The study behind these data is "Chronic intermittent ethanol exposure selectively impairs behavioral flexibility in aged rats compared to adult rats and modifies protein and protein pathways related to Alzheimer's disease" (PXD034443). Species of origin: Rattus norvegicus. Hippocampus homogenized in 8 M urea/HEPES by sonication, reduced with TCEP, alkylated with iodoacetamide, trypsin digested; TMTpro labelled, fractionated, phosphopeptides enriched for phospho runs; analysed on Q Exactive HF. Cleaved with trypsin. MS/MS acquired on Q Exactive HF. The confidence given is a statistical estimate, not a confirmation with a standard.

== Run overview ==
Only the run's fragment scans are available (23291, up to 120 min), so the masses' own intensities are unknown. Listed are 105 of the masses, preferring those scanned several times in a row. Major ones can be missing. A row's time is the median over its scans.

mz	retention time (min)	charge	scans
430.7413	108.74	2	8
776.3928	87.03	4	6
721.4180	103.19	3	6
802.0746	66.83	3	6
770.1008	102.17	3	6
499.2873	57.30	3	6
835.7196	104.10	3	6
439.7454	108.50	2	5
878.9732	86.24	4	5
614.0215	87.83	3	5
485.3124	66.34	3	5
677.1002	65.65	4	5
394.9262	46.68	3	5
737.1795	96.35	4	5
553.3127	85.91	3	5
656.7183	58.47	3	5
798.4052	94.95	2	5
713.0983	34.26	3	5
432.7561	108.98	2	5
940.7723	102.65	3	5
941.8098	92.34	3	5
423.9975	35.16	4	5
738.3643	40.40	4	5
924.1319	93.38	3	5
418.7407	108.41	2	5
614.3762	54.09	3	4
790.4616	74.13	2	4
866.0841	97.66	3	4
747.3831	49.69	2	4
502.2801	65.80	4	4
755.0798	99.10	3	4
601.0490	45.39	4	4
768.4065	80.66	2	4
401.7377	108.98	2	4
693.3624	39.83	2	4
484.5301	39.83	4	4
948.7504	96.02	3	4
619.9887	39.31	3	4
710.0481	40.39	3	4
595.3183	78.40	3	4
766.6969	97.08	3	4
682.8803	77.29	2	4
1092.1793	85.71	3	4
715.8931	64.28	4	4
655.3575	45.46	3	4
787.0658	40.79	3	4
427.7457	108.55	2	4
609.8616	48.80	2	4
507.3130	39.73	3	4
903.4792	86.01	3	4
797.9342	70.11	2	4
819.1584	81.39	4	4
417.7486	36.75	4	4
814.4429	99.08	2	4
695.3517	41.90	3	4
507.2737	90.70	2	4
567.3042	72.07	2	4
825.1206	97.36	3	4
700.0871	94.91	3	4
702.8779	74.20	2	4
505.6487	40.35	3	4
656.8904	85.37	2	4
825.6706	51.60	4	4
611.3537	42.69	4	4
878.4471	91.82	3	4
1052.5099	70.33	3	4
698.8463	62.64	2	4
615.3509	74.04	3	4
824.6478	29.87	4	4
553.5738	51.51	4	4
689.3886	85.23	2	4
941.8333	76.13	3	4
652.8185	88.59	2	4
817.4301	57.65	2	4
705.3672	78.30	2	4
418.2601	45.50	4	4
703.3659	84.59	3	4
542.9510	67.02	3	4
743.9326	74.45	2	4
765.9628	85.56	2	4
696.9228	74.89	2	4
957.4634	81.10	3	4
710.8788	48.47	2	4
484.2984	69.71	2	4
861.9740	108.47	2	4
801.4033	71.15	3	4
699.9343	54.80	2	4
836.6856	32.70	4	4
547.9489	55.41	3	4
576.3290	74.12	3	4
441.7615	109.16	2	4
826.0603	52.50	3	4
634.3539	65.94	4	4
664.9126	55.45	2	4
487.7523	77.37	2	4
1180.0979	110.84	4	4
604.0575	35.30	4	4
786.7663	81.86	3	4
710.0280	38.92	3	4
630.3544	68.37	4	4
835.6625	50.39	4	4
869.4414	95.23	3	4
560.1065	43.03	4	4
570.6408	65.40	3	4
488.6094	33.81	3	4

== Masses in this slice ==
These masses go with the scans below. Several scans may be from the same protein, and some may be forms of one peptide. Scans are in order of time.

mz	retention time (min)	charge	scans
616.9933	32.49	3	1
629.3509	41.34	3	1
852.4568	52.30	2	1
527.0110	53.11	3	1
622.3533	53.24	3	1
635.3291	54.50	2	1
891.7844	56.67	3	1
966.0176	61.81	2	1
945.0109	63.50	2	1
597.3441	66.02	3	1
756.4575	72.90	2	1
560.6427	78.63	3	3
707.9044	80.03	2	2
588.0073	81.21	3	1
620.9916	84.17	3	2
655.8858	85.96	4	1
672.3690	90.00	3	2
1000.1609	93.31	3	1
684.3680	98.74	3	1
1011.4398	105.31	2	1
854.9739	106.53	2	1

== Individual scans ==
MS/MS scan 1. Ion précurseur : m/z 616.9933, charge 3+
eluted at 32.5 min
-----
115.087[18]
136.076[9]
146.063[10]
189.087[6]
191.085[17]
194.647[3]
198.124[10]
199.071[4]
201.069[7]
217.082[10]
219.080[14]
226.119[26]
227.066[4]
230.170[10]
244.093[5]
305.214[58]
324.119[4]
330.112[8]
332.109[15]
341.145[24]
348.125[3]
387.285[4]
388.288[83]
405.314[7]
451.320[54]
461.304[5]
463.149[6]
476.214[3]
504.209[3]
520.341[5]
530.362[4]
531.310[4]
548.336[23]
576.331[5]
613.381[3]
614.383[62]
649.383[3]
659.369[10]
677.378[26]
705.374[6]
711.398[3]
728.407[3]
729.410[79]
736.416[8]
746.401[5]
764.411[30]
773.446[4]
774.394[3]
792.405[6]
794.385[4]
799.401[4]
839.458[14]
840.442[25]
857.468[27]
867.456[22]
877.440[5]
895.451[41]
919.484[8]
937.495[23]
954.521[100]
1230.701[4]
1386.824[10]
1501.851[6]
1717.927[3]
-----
Fragment matches: y1 +K[TMTpro] 451.32, y2 +Y 614.38, y3 +D 729.41, y4 +Q 857.47, y5 +P 954.52, y6 +K[TMTpro] 1386.82, y7 +D 1501.85, y9 +SE 1717.93, b2 +MS 219.08, b3 +E 348.13, b4 +D 463.15, b5 +K[TMTpro] 895.45, y3-H2O 711.40, y4-H2O 839.46, y4-NH3 840.44, y5-NH3 937.50, b2-H2O 201.07, b3-H2O 330.11, b5-H2O 877.44, a2 191.09, a5 867.46, int SE-CO 189.09, int PQ-CO 198.12, int SE-H2O 199.07, int SE 217.08, int PQ 226.12, int QD 244.09, int SED 332.11, int PQD 341.15, int PQDY 504.21, int DK[TMTpro]-CO 520.34, int K[TMTpro]P 530.36, int DK[TMTpro] 548.34, int EDK[TMTpro]-H2O 659.37, int EDK[TMTpro] 677.38, int SEDK[TMTpro] 764.41, int DK[TMTpro]PQ 773.45, imm. Y 136.08, whole tag 305.21
Rank 1: MSEDK[TMTpro]PQDYK[TMTpro] 99%

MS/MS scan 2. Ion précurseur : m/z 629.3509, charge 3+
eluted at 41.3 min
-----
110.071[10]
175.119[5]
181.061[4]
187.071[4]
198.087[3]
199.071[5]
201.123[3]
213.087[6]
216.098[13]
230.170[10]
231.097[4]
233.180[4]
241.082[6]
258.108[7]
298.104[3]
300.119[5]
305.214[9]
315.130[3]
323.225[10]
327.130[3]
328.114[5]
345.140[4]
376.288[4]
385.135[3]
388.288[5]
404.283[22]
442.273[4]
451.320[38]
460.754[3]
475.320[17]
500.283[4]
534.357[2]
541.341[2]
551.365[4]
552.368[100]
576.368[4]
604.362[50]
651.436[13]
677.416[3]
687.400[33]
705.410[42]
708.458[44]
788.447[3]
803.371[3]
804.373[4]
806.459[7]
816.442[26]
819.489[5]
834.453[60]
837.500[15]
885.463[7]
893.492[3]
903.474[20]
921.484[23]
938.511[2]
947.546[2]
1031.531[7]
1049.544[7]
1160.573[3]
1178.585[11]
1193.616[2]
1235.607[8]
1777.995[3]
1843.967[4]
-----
Fragment matches: y1 +K[TMTpro] 451.32, y2 +T 552.37, y3 +V 651.44, y4 +G 708.46, y5 +E 837.50, b1 +[TMTpro]-V 404.28, b2 +A 475.32, b3 +E 604.36, b4 +T 705.41, b5 +E 834.45, b6 +S 921.48, b7 +Q 1049.54, b8 +E 1178.59, b9 +G 1235.61, y2-H2O 534.36, y5-H2O 819.49, y6-H2O 947.55, b4-H2O 687.40, b5-H2O 816.44, b6-H2O 903.47, b7-H2O 1031.53, b8-H2O 1160.57, a1 376.29, a3 576.37, a4 677.42, a5 806.46, a6 893.49, int EG 187.07, int SQ-H2O 198.09, int VT 201.12, int ET-H2O 213.09, int SQ 216.10, int ET 231.10, int QE 258.11, int QEG 315.13, int ESQ-H2O 327.13, int ESQ 345.14, whole tag 305.21
Rank 1: [TMTpro]-VAETESQEGVTK[TMTpro] 99%

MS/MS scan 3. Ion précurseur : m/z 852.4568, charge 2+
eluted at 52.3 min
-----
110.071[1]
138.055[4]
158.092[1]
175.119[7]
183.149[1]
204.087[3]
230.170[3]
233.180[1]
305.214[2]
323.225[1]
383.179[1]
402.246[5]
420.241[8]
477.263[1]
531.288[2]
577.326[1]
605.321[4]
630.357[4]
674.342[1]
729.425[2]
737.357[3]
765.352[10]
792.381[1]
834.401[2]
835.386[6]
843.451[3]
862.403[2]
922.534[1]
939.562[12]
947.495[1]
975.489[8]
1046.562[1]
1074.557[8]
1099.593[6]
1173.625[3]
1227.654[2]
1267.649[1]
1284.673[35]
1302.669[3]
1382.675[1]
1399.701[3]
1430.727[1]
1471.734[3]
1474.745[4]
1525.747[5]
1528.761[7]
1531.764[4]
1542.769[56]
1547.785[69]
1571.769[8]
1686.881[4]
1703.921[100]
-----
Fragment matches: y1 +R 175.12, y3 +QV 402.25, y4 +E 531.29, y5 +V 630.36, y6 +V 729.43, y8 +PL 939.56, y9 +C[Carbamidomethyl] 1099.59, y10 +Q 1227.65, y11 +G 1284.67, b1 +[TMTpro]-D 420.24, b2 +G 477.26, b3 +Q 605.32, b4 +C[Carbamidomethyl] 765.35, b5 +P 862.40, b6 +L 975.49, b7 +V 1074.56, b8 +V 1173.63, b9 +E 1302.67, b10 +Q 1430.73, y1-NH3 158.09, y8-NH3 922.53, y11-NH3 1267.65, a3 577.33, a4 737.36, a6 947.50, a7 1046.56, precursor-H2O^2 843.45, whole tag 305.21
Rank 1: [TMTpro]-DGQC[Carbamidomethyl]PLVVEQVR 99%

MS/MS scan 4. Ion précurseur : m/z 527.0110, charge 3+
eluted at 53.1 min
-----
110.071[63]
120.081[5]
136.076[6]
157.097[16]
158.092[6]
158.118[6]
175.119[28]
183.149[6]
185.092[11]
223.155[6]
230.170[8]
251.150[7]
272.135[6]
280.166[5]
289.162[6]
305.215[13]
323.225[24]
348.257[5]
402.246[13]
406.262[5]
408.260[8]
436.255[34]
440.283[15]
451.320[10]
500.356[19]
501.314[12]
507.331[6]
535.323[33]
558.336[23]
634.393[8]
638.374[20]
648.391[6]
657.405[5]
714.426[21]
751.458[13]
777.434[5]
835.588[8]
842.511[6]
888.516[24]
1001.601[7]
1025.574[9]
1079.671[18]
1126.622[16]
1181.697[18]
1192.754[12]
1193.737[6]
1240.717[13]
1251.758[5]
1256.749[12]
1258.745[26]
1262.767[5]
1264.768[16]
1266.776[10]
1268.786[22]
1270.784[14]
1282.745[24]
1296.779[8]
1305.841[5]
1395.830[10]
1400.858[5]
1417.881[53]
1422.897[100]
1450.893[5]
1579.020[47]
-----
Fragment matches: y1 +R 175.12, y4 +LLV 500.36, y7 +VQD 842.51, b4 1079.67, b5 +L 1192.75, b6 +L 1305.84, y1-NH3 158.09, precursor 1579.02, whole tag 305.22
Rank 1: [TMTpro]-K[TMTpro]VQDLLVR 90%
Likely also present: [TMTpro]-SPLTYGVGVLNR (3+, m/z 527.31): y2 289.16, y3 402.25, y4 501.31, y5 558.34, y6 657.41, y7 714.43

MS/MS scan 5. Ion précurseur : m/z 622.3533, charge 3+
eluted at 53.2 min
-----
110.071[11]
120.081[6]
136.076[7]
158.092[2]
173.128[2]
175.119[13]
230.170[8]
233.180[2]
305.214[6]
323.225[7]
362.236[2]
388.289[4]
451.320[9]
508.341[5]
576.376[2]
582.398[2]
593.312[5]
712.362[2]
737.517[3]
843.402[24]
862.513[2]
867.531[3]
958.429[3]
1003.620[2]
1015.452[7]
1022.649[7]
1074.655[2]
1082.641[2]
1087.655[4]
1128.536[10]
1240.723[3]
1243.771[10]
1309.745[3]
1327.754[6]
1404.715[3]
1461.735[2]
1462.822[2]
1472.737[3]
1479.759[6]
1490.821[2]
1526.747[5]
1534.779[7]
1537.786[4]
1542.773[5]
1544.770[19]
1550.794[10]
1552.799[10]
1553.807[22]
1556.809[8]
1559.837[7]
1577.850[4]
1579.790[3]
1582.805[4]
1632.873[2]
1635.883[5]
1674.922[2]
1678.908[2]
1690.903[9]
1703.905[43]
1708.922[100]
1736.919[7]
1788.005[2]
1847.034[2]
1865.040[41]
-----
Fragment matches: y1 +R 175.12, y6 712.36, y7 +M 843.40, y8 +D 958.43, y9 +G 1015.45, y10 +L 1128.54, b1 +[TMTpro]-K[TMTpro] 737.52, b4 +LGD 1022.65, b6 +MS 1240.72, b7 +S 1327.75, b8 +Y 1490.82, b9 +S 1577.85, y1-NH3 158.09, b7-H2O 1309.75, b9-H2O 1559.84, a8 1462.82, precursor 1865.04, imm. Y 136.08, whole tag 305.21
Rank 1: [TMTpro]-K[TMTpro]LGDMSSYSIR 99%

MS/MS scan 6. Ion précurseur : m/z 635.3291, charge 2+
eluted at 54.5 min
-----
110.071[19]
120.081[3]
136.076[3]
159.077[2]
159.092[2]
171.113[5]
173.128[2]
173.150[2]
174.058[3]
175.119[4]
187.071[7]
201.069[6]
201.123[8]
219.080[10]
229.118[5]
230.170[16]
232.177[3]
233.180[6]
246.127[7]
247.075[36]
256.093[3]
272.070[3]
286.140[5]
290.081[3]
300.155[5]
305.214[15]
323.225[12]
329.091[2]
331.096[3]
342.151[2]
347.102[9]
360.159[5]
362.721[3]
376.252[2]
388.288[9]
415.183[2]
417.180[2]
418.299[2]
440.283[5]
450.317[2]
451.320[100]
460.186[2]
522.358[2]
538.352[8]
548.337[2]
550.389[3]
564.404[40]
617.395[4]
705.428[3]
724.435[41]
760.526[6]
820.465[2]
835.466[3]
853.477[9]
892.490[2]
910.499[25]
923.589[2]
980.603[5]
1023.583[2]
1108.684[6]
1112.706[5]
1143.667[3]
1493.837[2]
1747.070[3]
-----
Fragment matches: y1 +K[TMTpro] 451.32, y2 +L 564.40, y3 +C[Carbamidomethyl] 724.44, y4 +E 853.48, y5 +G 910.50, y6 +L 1023.58, b2 +MD 247.08, b3 +L 360.16, b4 +G 417.18, y4-H2O 835.47, y5-H2O 892.49, b3-H2O 342.15, a2 219.08, int GE-CO 159.08, int LG 171.11, int GE 187.07, int DL-CO 201.12, int DL 229.12, int EC[Carbamidomethyl]-H2O 272.07, int DLG 286.14, int EC[Carbamidomethyl] 290.08, int LGE 300.16, int GEC[Carbamidomethyl]-H2O 329.09, int GEC[Carbamidomethyl] 347.10, int DLGE 415.18, int LGEC[Carbamidomethyl] 460.19, whole tag 305.21
Rank 1: MDLGEC[Carbamidomethyl]LK[TMTpro] 99%

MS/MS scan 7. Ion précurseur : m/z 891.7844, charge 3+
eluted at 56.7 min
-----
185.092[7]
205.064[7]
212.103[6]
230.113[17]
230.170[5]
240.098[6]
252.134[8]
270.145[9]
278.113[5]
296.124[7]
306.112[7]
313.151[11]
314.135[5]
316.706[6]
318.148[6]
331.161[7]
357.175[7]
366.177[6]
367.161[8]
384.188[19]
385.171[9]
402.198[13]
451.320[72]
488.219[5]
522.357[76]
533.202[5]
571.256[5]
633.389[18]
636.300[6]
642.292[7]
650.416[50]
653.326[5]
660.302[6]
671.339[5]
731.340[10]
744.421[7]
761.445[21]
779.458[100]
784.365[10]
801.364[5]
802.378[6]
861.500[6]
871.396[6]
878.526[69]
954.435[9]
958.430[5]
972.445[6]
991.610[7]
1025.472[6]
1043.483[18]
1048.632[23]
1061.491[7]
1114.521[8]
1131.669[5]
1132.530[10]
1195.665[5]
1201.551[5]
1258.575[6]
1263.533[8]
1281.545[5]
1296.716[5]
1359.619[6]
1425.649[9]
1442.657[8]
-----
Fragment matches: y1 +K[TMTpro] 451.32, y2 +A 522.36, y3 +Q 650.42, y4 +E 779.46, y5 +V 878.53, y6 +L 991.61, y7 +G 1048.63, y8 +M[Oxidation] 1195.67, y9 +T 1296.72, b2 +QT 230.11, b3 +T 331.16, b4 +A 402.20, b7 +PAT 671.34, b8 +M 802.38, b11 +STA 1061.49, b12 +A 1132.53, y3-NH3 633.39, y4-H2O 761.45, y5-NH3 861.50, y8-CH4SO 1131.67, b2-H2O 212.10, b3-H2O 313.15, b3-NH3 314.14, b4-H2O 384.19, b4-NH3 385.17, b7-H2O 653.33, b8-H2O 784.37, b9-H2O 871.40, b10-H2O 972.45, b11-H2O 1043.48, b12-H2O 1114.52, b13-H2O 1201.55, b14-H2O 1258.58, b15-H2O 1359.62, int M[Oxidation]G 205.06, int TAP-H2O 252.13, int TAP 270.15, int TM[Oxidation]G 306.11, int M[Oxidation]GL 318.15, int VEQ 357.18, int PATMS 488.22
Rank 1: QTTAPATMSTAASGTTM[Oxidation]GLVEQAK[TMTpro] 99%

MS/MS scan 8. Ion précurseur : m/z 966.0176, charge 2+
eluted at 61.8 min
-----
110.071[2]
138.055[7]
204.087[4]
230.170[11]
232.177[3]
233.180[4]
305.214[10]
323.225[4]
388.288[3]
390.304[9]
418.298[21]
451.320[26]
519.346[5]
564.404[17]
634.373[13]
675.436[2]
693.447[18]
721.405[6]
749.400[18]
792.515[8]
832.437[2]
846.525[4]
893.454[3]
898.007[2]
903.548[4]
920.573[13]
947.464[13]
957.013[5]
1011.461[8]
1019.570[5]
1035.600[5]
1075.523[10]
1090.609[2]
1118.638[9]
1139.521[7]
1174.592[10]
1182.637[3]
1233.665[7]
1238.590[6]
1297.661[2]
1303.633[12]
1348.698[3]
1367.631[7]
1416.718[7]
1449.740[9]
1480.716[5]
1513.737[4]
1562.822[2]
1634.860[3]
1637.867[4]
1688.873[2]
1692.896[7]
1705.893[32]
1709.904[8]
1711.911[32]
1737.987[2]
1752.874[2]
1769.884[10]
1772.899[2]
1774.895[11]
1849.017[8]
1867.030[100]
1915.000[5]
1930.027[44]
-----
Fragment matches: y1 +K[TMTpro] 451.32, y2 +L 564.40, y3 +E 693.45, y4 +V 792.52, y5 +Q 920.57, y6 +D 1035.60, y7 +M[Oxidation] 1182.64, y8 +D 1297.66, y10 +TD 1513.74, b1 +[TMTpro]-I 418.30, b2 +T 519.35, b3 +D 634.37, b4 +D 749.40, b6 +M[Oxidation]D 1011.46, b7 +Q 1139.52, b8 +V 1238.59, b9 +E 1367.63, b10 +L 1480.72, y3-H2O 675.44, y5-NH3 903.55, y7-CH4SO 1118.64, y8-CH4SO 1233.67, y9-CH4SO 1348.70, y10-CH4SO 1449.74, b5-CH4SO 832.44, b6-CH4SO 947.46, b7-CH4SO 1075.52, b8-CH4SO 1174.59, b9-CH4SO 1303.63, b10-CH4SO 1416.72, a1 390.30, a4 721.41, precursor-H2O^2 957.01, whole tag 305.21
Rank 1: [TMTpro]-ITDDM[Oxidation]DQVELK[TMTpro] 99%

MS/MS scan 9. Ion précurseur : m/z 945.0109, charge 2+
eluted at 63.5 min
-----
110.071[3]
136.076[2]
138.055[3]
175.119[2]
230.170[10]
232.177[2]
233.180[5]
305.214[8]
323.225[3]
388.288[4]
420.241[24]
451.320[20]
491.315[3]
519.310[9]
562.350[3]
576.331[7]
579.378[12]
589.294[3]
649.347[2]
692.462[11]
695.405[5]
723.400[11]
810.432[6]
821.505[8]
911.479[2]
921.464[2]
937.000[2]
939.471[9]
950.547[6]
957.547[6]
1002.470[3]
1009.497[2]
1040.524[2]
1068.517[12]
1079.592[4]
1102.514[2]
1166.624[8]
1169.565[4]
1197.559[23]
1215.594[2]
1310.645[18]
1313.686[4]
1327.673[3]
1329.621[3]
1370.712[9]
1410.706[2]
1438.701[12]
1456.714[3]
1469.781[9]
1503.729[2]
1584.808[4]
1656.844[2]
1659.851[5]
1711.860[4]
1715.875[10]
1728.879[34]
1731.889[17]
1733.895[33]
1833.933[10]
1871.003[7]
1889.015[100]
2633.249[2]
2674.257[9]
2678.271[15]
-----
Fragment matches: y1 +K[TMTpro] 451.32, y2 +Q 579.38, y3 +L 692.46, y4 +E 821.51, y5 +E 950.55, y6 +E 1079.59, y7 +S 1166.62, y8 +F 1313.69, y9 +G 1370.71, y10 +V 1469.78, b1 +[TMTpro]-D 420.24, b2 +V 519.31, b3 +G 576.33, b4 +F 723.40, b5 +S 810.43, b6 +E 939.47, b7 +E 1068.52, b8 +E 1197.56, b9 +L 1310.65, b10 +Q 1438.70, y2-NH3 562.35, b6-H2O 921.46, a2 491.32, a4 695.41, a6 911.48, a7 1040.52, a8 1169.57, a10 1410.71, precursor 1889.02, whole tag 305.21
Rank 1: [TMTpro]-DVGFSEEELQK[TMTpro] 99%

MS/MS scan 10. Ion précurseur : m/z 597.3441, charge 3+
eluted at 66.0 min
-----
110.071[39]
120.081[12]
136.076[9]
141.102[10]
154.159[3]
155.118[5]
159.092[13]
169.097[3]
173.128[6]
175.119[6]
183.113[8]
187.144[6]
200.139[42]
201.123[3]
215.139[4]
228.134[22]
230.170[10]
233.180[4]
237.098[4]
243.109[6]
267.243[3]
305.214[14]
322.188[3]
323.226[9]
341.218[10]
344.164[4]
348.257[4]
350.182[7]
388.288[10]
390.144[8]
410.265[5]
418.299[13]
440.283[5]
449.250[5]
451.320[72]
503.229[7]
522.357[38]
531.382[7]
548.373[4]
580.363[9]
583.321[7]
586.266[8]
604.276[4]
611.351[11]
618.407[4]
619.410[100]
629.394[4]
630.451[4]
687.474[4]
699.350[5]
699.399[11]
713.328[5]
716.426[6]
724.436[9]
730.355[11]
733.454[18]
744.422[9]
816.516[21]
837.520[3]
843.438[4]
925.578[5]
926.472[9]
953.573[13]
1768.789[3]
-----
Fragment matches: y1 +K[TMTpro] 451.32, y2 +A 522.36, y3 +P 619.41, y4 +N 733.45, b2 +NL 228.13, b3 +I 341.22, b5 +NQ 583.32, b6 +M[Oxidation] 730.36, b7 +L 843.44, y4-NH3 716.43, b6-NH3 713.33, b8-H2O 926.47, a2 200.14, int PA-CO 141.10, int PA 169.10, int LT-CO 187.14, int LT 215.14, int NQ 243.11, int NQM[Oxidation] 390.14, int INQM[Oxidation] 503.23, whole tag 305.21
Rank 1: NLINQM[Oxidation]LTINPAK[TMTpro] 99%

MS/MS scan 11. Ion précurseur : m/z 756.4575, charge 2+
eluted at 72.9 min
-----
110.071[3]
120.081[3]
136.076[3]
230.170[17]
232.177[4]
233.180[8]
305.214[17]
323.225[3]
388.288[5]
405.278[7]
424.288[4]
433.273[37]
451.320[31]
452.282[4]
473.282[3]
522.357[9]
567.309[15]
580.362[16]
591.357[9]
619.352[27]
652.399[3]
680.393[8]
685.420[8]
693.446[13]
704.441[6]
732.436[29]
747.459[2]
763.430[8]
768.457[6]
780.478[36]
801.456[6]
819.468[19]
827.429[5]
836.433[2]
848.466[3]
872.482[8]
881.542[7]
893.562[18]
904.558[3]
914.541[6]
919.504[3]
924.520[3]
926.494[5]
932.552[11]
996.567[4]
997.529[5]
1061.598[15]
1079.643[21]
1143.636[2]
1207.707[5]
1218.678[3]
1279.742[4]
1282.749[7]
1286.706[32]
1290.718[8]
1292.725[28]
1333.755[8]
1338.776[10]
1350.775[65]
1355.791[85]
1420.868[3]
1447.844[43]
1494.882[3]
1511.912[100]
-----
Fragment matches: y1 +K[TMTpro] 451.32, y2 +E 580.36, y3 +L 693.45, y4 +S 780.48, y5 +L 893.56, y6 +W 1079.64, b1 +[TMTpro]-Q 433.27, b2 +W 619.35, b3 +L 732.44, b4 +S 819.47, b5 +L 932.55, b6 +E 1061.60, b4-H2O 801.46, b5-H2O 914.54, a1 405.28, a2 591.36, a3 704.44, a5 904.56, precursor-H2O^2 747.46, precursor 1511.91, whole tag 305.21
Rank 1: [TMTpro]-QWLSLEK[TMTpro] 99%

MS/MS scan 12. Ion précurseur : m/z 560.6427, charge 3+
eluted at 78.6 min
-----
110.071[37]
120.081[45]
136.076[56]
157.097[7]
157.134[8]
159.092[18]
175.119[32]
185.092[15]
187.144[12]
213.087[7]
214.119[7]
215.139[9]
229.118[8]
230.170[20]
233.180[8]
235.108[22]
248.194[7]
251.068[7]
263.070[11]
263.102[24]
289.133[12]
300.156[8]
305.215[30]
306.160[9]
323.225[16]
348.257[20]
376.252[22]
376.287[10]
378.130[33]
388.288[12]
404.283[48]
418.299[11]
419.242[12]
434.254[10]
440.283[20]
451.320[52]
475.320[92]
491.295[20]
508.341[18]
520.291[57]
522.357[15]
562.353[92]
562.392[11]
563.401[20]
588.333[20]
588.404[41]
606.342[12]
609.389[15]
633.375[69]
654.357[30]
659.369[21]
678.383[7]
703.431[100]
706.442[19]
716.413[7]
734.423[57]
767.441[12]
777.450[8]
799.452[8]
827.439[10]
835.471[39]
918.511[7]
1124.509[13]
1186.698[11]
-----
Fragment matches: -
Rank 1: unknown

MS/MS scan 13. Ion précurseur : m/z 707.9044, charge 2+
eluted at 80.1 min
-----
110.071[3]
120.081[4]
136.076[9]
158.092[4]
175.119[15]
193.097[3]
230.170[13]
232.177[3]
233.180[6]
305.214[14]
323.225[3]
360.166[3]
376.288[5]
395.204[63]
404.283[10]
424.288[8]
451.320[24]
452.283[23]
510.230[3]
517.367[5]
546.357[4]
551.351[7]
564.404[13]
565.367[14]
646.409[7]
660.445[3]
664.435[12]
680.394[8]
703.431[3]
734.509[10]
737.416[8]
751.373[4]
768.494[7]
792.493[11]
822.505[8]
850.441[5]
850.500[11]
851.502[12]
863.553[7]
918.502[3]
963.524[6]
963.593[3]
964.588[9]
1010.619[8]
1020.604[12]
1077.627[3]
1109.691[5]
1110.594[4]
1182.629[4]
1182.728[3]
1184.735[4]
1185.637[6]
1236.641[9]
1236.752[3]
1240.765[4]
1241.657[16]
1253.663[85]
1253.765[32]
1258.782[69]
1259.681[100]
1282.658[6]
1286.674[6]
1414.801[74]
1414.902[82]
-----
Fragment matches: y1 +R 175.12, y3 +GY 395.20, y4 +D 510.23, y6 +QL 751.37, y7 +V 850.44, y8 +L 963.52, b1 +[TMTpro]-F 452.28, b2 +L 565.37, b3 +V 664.44, b4 +Q 792.49, b6 +LD 1020.60, b7 +G 1077.63, y1-NH3 158.09, a1 424.29, precursor 1414.80, imm. F 120.08, imm. Y 136.08, whole tag 305.21
Rank 1: [TMTpro]-FLVQLDGYR 99%
Likely also present: [TMTpro]-VLEGFIK[TMTpro] (2+, m/z 707.45): y1 451.32, b2 517.37, y2 564.40, b3 646.41, b4 703.43, y4 768.49, b5 850.50, y6 1010.62

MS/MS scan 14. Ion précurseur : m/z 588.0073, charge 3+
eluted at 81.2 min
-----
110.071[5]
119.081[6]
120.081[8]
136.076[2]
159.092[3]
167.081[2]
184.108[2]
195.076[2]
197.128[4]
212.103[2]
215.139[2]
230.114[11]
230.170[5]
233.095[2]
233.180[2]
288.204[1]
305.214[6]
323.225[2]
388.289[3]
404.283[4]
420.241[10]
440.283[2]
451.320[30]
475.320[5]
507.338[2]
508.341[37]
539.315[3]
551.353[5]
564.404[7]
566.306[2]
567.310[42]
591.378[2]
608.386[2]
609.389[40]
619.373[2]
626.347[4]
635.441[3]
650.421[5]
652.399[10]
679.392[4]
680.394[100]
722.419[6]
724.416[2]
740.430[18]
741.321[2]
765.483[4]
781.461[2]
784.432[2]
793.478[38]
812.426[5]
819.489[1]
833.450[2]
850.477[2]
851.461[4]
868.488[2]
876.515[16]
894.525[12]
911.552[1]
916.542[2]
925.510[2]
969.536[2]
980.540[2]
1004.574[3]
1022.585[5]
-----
Fragment matches: y1 +K[TMTpro] 451.32, y2 +G 508.34, y3 +T 609.39, y4 +M 740.43, y5 +Q 868.49, y6 +T 969.54, b1 +[TMTpro]-D 420.24, b2 +F 567.31, b3 +L 680.39, b4 +I 793.48, b5 +T 894.53, b6 +Q 1022.59, y3-H2O 591.38, y4-H2O 722.42, y5-H2O 850.48, y5-NH3 851.46, b5-H2O 876.52, b6-H2O 1004.57, a2 539.32, a3 652.40, a4 765.48, int IT-H2O 197.13, int TQ-H2O 212.10, int IT 215.14, int TQ 230.11, int MT 233.10, imm. F 120.08, whole tag 305.21
Rank 1: [TMTpro]-DFLITQMTGK[TMTpro] 99%

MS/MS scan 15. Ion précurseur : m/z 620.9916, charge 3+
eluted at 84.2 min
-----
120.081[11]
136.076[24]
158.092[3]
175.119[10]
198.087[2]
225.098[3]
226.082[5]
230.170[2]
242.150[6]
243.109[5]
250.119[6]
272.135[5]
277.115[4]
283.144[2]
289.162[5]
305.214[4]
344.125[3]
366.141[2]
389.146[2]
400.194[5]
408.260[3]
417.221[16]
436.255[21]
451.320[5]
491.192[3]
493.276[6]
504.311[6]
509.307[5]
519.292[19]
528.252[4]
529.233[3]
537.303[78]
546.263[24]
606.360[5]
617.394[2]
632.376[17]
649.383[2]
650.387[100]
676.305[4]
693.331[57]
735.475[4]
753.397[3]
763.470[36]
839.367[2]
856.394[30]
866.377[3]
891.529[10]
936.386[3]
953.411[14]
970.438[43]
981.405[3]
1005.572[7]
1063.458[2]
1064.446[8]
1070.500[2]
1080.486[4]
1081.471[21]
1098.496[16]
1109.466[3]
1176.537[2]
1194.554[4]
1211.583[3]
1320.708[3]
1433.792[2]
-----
Fragment matches: y1 +R 175.12, y2 +N 289.16, y3 +Q 417.22, y4 +E 546.26, y5 +F 693.33, y6 +Y 856.39, y7 +N 970.44, y8 +Q 1098.50, y9 +L 1211.58, b1 +[TMTpro]-M 436.26, b2 +T 537.30, b3 +I 650.39, b4 +L 763.47, b5 +Q 891.53, b6 +N 1005.57, y1-NH3 158.09, y2-NH3 272.14, y3-NH3 400.19, y4-H2O 528.25, y4-NH3 529.23, y5-NH3 676.31, y6-NH3 839.37, y7-NH3 953.41, y8-H2O 1080.49, y8-NH3 1081.47, y9-NH3 1194.55, b2-H2O 519.29, b3-H2O 632.38, a1 408.26, a2 509.31, a4 735.48, int LQ 242.15, int QN 243.11, imm. F 120.08, imm. Y 136.08, whole tag 305.21
Rank 1: [TMTpro]-MTILQNYFEQNR 99%

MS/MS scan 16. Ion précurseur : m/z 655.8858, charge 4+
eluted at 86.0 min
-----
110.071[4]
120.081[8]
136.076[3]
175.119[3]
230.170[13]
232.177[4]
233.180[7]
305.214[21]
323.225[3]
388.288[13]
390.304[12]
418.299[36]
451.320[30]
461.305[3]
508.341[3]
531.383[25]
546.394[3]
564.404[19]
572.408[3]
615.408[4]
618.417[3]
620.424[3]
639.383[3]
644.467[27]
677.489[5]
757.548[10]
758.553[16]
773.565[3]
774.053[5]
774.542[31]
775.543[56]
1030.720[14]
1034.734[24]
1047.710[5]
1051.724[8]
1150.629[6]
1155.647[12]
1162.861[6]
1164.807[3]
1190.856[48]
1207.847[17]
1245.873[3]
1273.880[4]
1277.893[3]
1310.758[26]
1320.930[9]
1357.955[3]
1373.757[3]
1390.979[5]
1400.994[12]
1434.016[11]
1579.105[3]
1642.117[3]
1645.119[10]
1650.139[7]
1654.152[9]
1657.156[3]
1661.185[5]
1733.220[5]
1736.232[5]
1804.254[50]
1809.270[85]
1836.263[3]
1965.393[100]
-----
Fragment matches: -
Rank 1: no peptide assigned

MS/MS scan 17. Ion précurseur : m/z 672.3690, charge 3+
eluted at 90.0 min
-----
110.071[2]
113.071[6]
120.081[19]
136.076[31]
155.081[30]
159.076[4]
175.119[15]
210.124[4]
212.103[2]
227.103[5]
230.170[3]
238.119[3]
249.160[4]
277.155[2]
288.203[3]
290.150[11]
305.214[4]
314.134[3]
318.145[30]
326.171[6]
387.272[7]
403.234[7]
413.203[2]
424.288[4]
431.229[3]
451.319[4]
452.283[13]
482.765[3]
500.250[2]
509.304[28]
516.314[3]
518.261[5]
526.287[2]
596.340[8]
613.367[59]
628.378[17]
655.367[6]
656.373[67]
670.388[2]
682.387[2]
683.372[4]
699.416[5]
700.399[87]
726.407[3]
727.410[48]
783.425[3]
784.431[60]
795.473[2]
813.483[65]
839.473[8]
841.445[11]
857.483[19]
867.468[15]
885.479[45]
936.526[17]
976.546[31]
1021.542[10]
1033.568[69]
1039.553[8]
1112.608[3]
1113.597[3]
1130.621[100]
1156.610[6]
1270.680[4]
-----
Fragment matches: y1 +R 175.12, y2 +L 288.20, y3 +V 387.27, y4 +E 516.31, y5 +P 613.37, y6 +S 700.40, y7 +L 813.48, y8 +Y 976.55, y9 +G 1033.57, y10 +P 1130.62, b1 +[TMTpro]-F 452.28, b2 +G 509.30, b3 +F 656.37, b4 +A 727.41, b5 +G 784.43, b6 +T 885.48, b8 +PG 1039.55, y5-NH3 596.34, y6-H2O 682.39, y6-NH3 683.37, y7-H2O 795.47, y10-H2O 1112.61, y10-NH3 1113.60, y12-H2O 1270.68, b6-H2O 867.47, b8-H2O 1021.54, a1 424.29, a3 628.38, a4 699.42, a6 857.48, int PG 155.08, int GT 159.08, int PE 227.10, int YL-CO 249.16, int YL 277.16, int SPE 314.13, int PGY 318.15, int PEV 326.17, int SPEV 413.20, int PGYL 431.23, int PGYLS 518.26, imm. F 120.08, imm. Y 136.08, whole tag 305.21
Rank 1: [TMTpro]-FGFAGTPGYLSPEVLR 99%

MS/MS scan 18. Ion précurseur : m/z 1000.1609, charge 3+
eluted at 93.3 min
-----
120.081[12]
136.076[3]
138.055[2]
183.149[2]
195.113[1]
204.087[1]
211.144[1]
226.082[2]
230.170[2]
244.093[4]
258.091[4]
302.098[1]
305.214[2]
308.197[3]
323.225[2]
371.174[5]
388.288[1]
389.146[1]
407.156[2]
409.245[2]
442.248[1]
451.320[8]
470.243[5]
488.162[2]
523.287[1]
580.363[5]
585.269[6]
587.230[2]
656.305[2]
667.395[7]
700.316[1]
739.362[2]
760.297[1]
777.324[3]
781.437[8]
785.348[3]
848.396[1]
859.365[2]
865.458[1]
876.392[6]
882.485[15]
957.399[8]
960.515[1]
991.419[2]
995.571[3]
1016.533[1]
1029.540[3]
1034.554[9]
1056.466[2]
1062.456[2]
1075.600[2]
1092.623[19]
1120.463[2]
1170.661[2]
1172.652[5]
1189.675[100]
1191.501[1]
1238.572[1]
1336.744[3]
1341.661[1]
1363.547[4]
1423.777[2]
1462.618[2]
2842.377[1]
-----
Fragment matches: y1 +K[TMTpro] 451.32, y2 +E 580.36, y3 +S 667.40, y4 +N 781.44, y5 +T 882.49, y6 +I 995.57, y7 +P 1092.62, y8 +P 1189.68, y9 +F 1336.74, y10 +S 1423.78, b2 +EN 244.09, b3 +Y 407.16, b6 +PC[Carbamidomethyl]L 777.32, b7 +V 876.39, b8 +D 991.42, b9 +A 1062.46, b10 +E 1191.50, b12 +GD 1363.55, b13 +V 1462.62, y5-NH3 865.46, y7-NH3 1075.60, y8-NH3 1172.65, b2-H2O 226.08, b3-H2O 389.15, b6-NH3 760.30, b7-NH3 859.37, a7 848.40, int PI-CO 183.15, int PP 195.11, int PI 211.14, int PC[Carbamidomethyl] 258.09, int EGD 302.10, int PPI 308.20, int PC[Carbamidomethyl]L 371.17, int PPIT 409.25, int PC[Carbamidomethyl]LV 470.24, int PPITN 523.29, int PC[Carbamidomethyl]LVD 585.27, int PC[Carbamidomethyl]LVDA 656.31, imm. F 120.08, imm. Y 136.08, whole tag 305.21
Rank 1: ENYPC[Carbamidomethyl]LVDAEGDVISFPPITNSEK[TMTpro] 99%

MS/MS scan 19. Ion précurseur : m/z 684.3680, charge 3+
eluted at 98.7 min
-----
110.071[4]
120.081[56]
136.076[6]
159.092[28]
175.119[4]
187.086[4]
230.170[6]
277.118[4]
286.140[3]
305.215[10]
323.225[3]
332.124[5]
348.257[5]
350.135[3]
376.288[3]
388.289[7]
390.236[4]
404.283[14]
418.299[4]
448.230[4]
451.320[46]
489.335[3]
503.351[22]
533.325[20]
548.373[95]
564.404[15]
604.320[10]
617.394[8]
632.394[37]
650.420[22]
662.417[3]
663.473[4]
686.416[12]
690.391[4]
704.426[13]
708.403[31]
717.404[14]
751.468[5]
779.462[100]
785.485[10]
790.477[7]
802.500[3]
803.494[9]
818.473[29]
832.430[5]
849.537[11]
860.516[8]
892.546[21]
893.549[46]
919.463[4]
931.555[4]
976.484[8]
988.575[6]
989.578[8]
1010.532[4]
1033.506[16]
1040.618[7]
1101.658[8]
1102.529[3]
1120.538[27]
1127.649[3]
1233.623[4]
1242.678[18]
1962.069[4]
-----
Fragment matches: y1 +R 175.12, y3 +WS 448.23, y5 +GV 604.32, y6 +L 717.40, y7 +D 832.43, y8 +S 919.46, y9 +G 976.48, y10 +G 1033.51, y11 +S 1120.54, y12 +L 1233.62, b1 +[TMTpro]-L 418.30, b2 +D 533.33, b3 +V 632.39, b4 +W 818.47, b5 +L 931.56, y11-H2O 1102.53, a4 790.48, int DLG 286.14, imm. W 159.09, whole tag 305.22
Rank 1: [TMTpro]-LDVWLSGGSDLGVWSR 99%
Likely also present: [TMTpro]-ALQSVGQIVGEVLK[TMTpro] (3+, m/z 683.76): y1 451.32, b2 489.34, y2 564.40, b3 617.39, y3 663.47, b4 704.43, b5 803.49, y5 849.54, b6 860.52, b7 988.58, b8 1101.66

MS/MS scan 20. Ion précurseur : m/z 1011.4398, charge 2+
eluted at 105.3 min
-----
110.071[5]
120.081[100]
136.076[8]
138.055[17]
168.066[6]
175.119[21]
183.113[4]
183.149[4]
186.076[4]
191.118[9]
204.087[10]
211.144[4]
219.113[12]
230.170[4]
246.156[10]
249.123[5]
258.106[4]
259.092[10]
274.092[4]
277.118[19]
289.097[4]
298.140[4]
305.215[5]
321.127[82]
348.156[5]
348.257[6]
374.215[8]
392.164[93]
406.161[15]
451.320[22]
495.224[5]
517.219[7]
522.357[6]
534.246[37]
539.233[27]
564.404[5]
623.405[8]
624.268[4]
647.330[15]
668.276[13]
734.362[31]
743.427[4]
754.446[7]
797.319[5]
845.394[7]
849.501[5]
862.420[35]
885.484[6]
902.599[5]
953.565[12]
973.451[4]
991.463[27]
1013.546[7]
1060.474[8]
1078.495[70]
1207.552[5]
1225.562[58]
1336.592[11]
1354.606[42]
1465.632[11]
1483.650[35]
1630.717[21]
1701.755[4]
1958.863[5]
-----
Fragment matches: y1 +R 175.12, y2 +A 246.16, y3 +Q 374.22, y4 +C[Carbamidomethyl] 534.25, y5 +I 647.33, y6 +S 734.36, y7 +Q 862.42, y8 +E 991.46, y9 +S 1078.50, y10 +F 1225.56, y11 +E 1354.61, y12 +E 1483.65, y13 +F 1630.72, y14 +A 1701.76, b2 +[Acetyl]-MF 321.13, b3 +A 392.16, b4 +F 539.23, b5 +E 668.28, b6 +E 797.32, y4-NH3 517.22, y7-NH3 845.39, y8-H2O 973.45, y10-H2O 1207.55, y11-H2O 1336.59, y12-H2O 1465.63, int FA-CO 191.12, int FA 219.11, int FE-CO 249.12, int EE 259.09, int FE 277.12, int C[Carbamidomethyl]Q 289.10, int AFE 348.16, int FEE 406.16, int FAFE 495.22, imm. F 120.08
Rank 1: [Acetyl]-MFAFEEFSEQSIC[Carbamidomethyl]QAR 99%

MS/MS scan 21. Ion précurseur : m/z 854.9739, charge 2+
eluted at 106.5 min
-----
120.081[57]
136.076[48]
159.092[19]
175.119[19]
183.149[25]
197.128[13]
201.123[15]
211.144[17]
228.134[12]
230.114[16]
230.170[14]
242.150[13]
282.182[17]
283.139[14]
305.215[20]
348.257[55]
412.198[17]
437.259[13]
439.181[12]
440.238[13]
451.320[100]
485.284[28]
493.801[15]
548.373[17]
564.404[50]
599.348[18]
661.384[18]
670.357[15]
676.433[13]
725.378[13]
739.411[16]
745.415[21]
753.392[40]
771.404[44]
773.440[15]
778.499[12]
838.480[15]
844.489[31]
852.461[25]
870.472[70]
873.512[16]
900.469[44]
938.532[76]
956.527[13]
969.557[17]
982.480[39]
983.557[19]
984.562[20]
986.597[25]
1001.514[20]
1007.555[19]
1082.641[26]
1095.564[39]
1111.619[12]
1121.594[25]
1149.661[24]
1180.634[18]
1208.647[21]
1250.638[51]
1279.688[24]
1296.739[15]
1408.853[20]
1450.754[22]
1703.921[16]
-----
Fragment matches: y1 +K[TMTpro] 451.32, y5 984.56, b4 725.38, b6 +EQ 982.48, b7 +L 1095.56, imm. F 120.08, imm. Y 136.08, whole tag 305.22
Rank 1: [TMTpro]-FSDAEQLYK[TMTpro] 95%

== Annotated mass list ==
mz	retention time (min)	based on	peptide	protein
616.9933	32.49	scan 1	MSEDK[TMTpro]PQDYK[TMTpro]	Ctnnb1
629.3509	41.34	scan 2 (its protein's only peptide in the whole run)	[TMTpro]-VAETESQEGVTK[TMTpro]	Bod1l1 (rests on one peptide)
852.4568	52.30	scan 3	[TMTpro]-DGQC[Carbamidomethyl]PLVVEQVR	Lrrc47
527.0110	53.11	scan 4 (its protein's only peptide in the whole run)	[TMTpro]-K[TMTpro]VQDLLVR	Samd9 (rests on one peptide)
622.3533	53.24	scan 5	[TMTpro]-K[TMTpro]LGDMSSYSIR	Tpd52l2
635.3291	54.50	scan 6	MDLGEC[Carbamidomethyl]LK[TMTpro]	Luc7l2
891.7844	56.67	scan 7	QTTAPATMSTAASGTTM[Oxidation]GLVEQAK[TMTpro]	Camk2b
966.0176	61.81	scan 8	[TMTpro]-ITDDM[Oxidation]DQVELK[TMTpro]	Dnaja4
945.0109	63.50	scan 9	[TMTpro]-DVGFSEEELQK[TMTpro]	Rilpl1
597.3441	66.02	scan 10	NLINQM[Oxidation]LTINPAK[TMTpro]	Camk2b (or a close relative)
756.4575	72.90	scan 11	[TMTpro]-QWLSLEK[TMTpro]	Dnaja4
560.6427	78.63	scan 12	unknown	-
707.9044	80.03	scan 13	[TMTpro]-FLVQLDGYR	Wdr41
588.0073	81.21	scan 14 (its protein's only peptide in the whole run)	[TMTpro]-DFLITQMTGK[TMTpro]	Mrpl44 (rests on one peptide)
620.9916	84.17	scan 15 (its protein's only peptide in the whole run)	[TMTpro]-MTILQNYFEQNR	Atp6v1g1 (rests on one peptide)
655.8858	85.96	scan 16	unknown	-
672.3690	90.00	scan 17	[TMTpro]-FGFAGTPGYLSPEVLR	Camk2b (or a close relative)
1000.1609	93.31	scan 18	ENYPC[Carbamidomethyl]LVDAEGDVISFPPITNSEK[TMTpro]	Lrrc47
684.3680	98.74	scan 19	[TMTpro]-LDVWLSGGSDLGVWSR	Wdr41
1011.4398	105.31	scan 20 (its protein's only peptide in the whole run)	[Acetyl]-MFAFEEFSEQSIC[Carbamidomethyl]QAR	Evl (rests on one peptide)
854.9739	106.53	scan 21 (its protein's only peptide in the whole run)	[TMTpro]-FSDAEQLYK[TMTpro]	Nphp3 (rests on one peptide)

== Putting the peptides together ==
- Scans 3 and 18: 2 peptides of Leucine rich repeat containing 47 (Lrrc47, F1LT49). These scans cover residues 465-488 and 561-572 of its 601 residues.
- Scans 7, 10 and 17: 3 peptides of Calcium/calmodulin-dependent protein kinase type II subunit beta (Camk2b, P08413). These scans cover residues 172-187, 247-259 and 319-342 of its 542 residues. 2 of the peptides could also come from a close relative.
- Scans 8 and 11: 2 peptides of DnaJ (Hsp40) homolog, subfamily A, member 4 (Dnaja4, Q4QR73). These scans cover residues 491-497 and 513-523 of its 555 residues.
- Scans 13 and 19: 2 peptides of WD repeat-containing protein 41 (Wdr41, B2RYI7). These scans cover residues 48-56 and 145-160 of its 460 residues.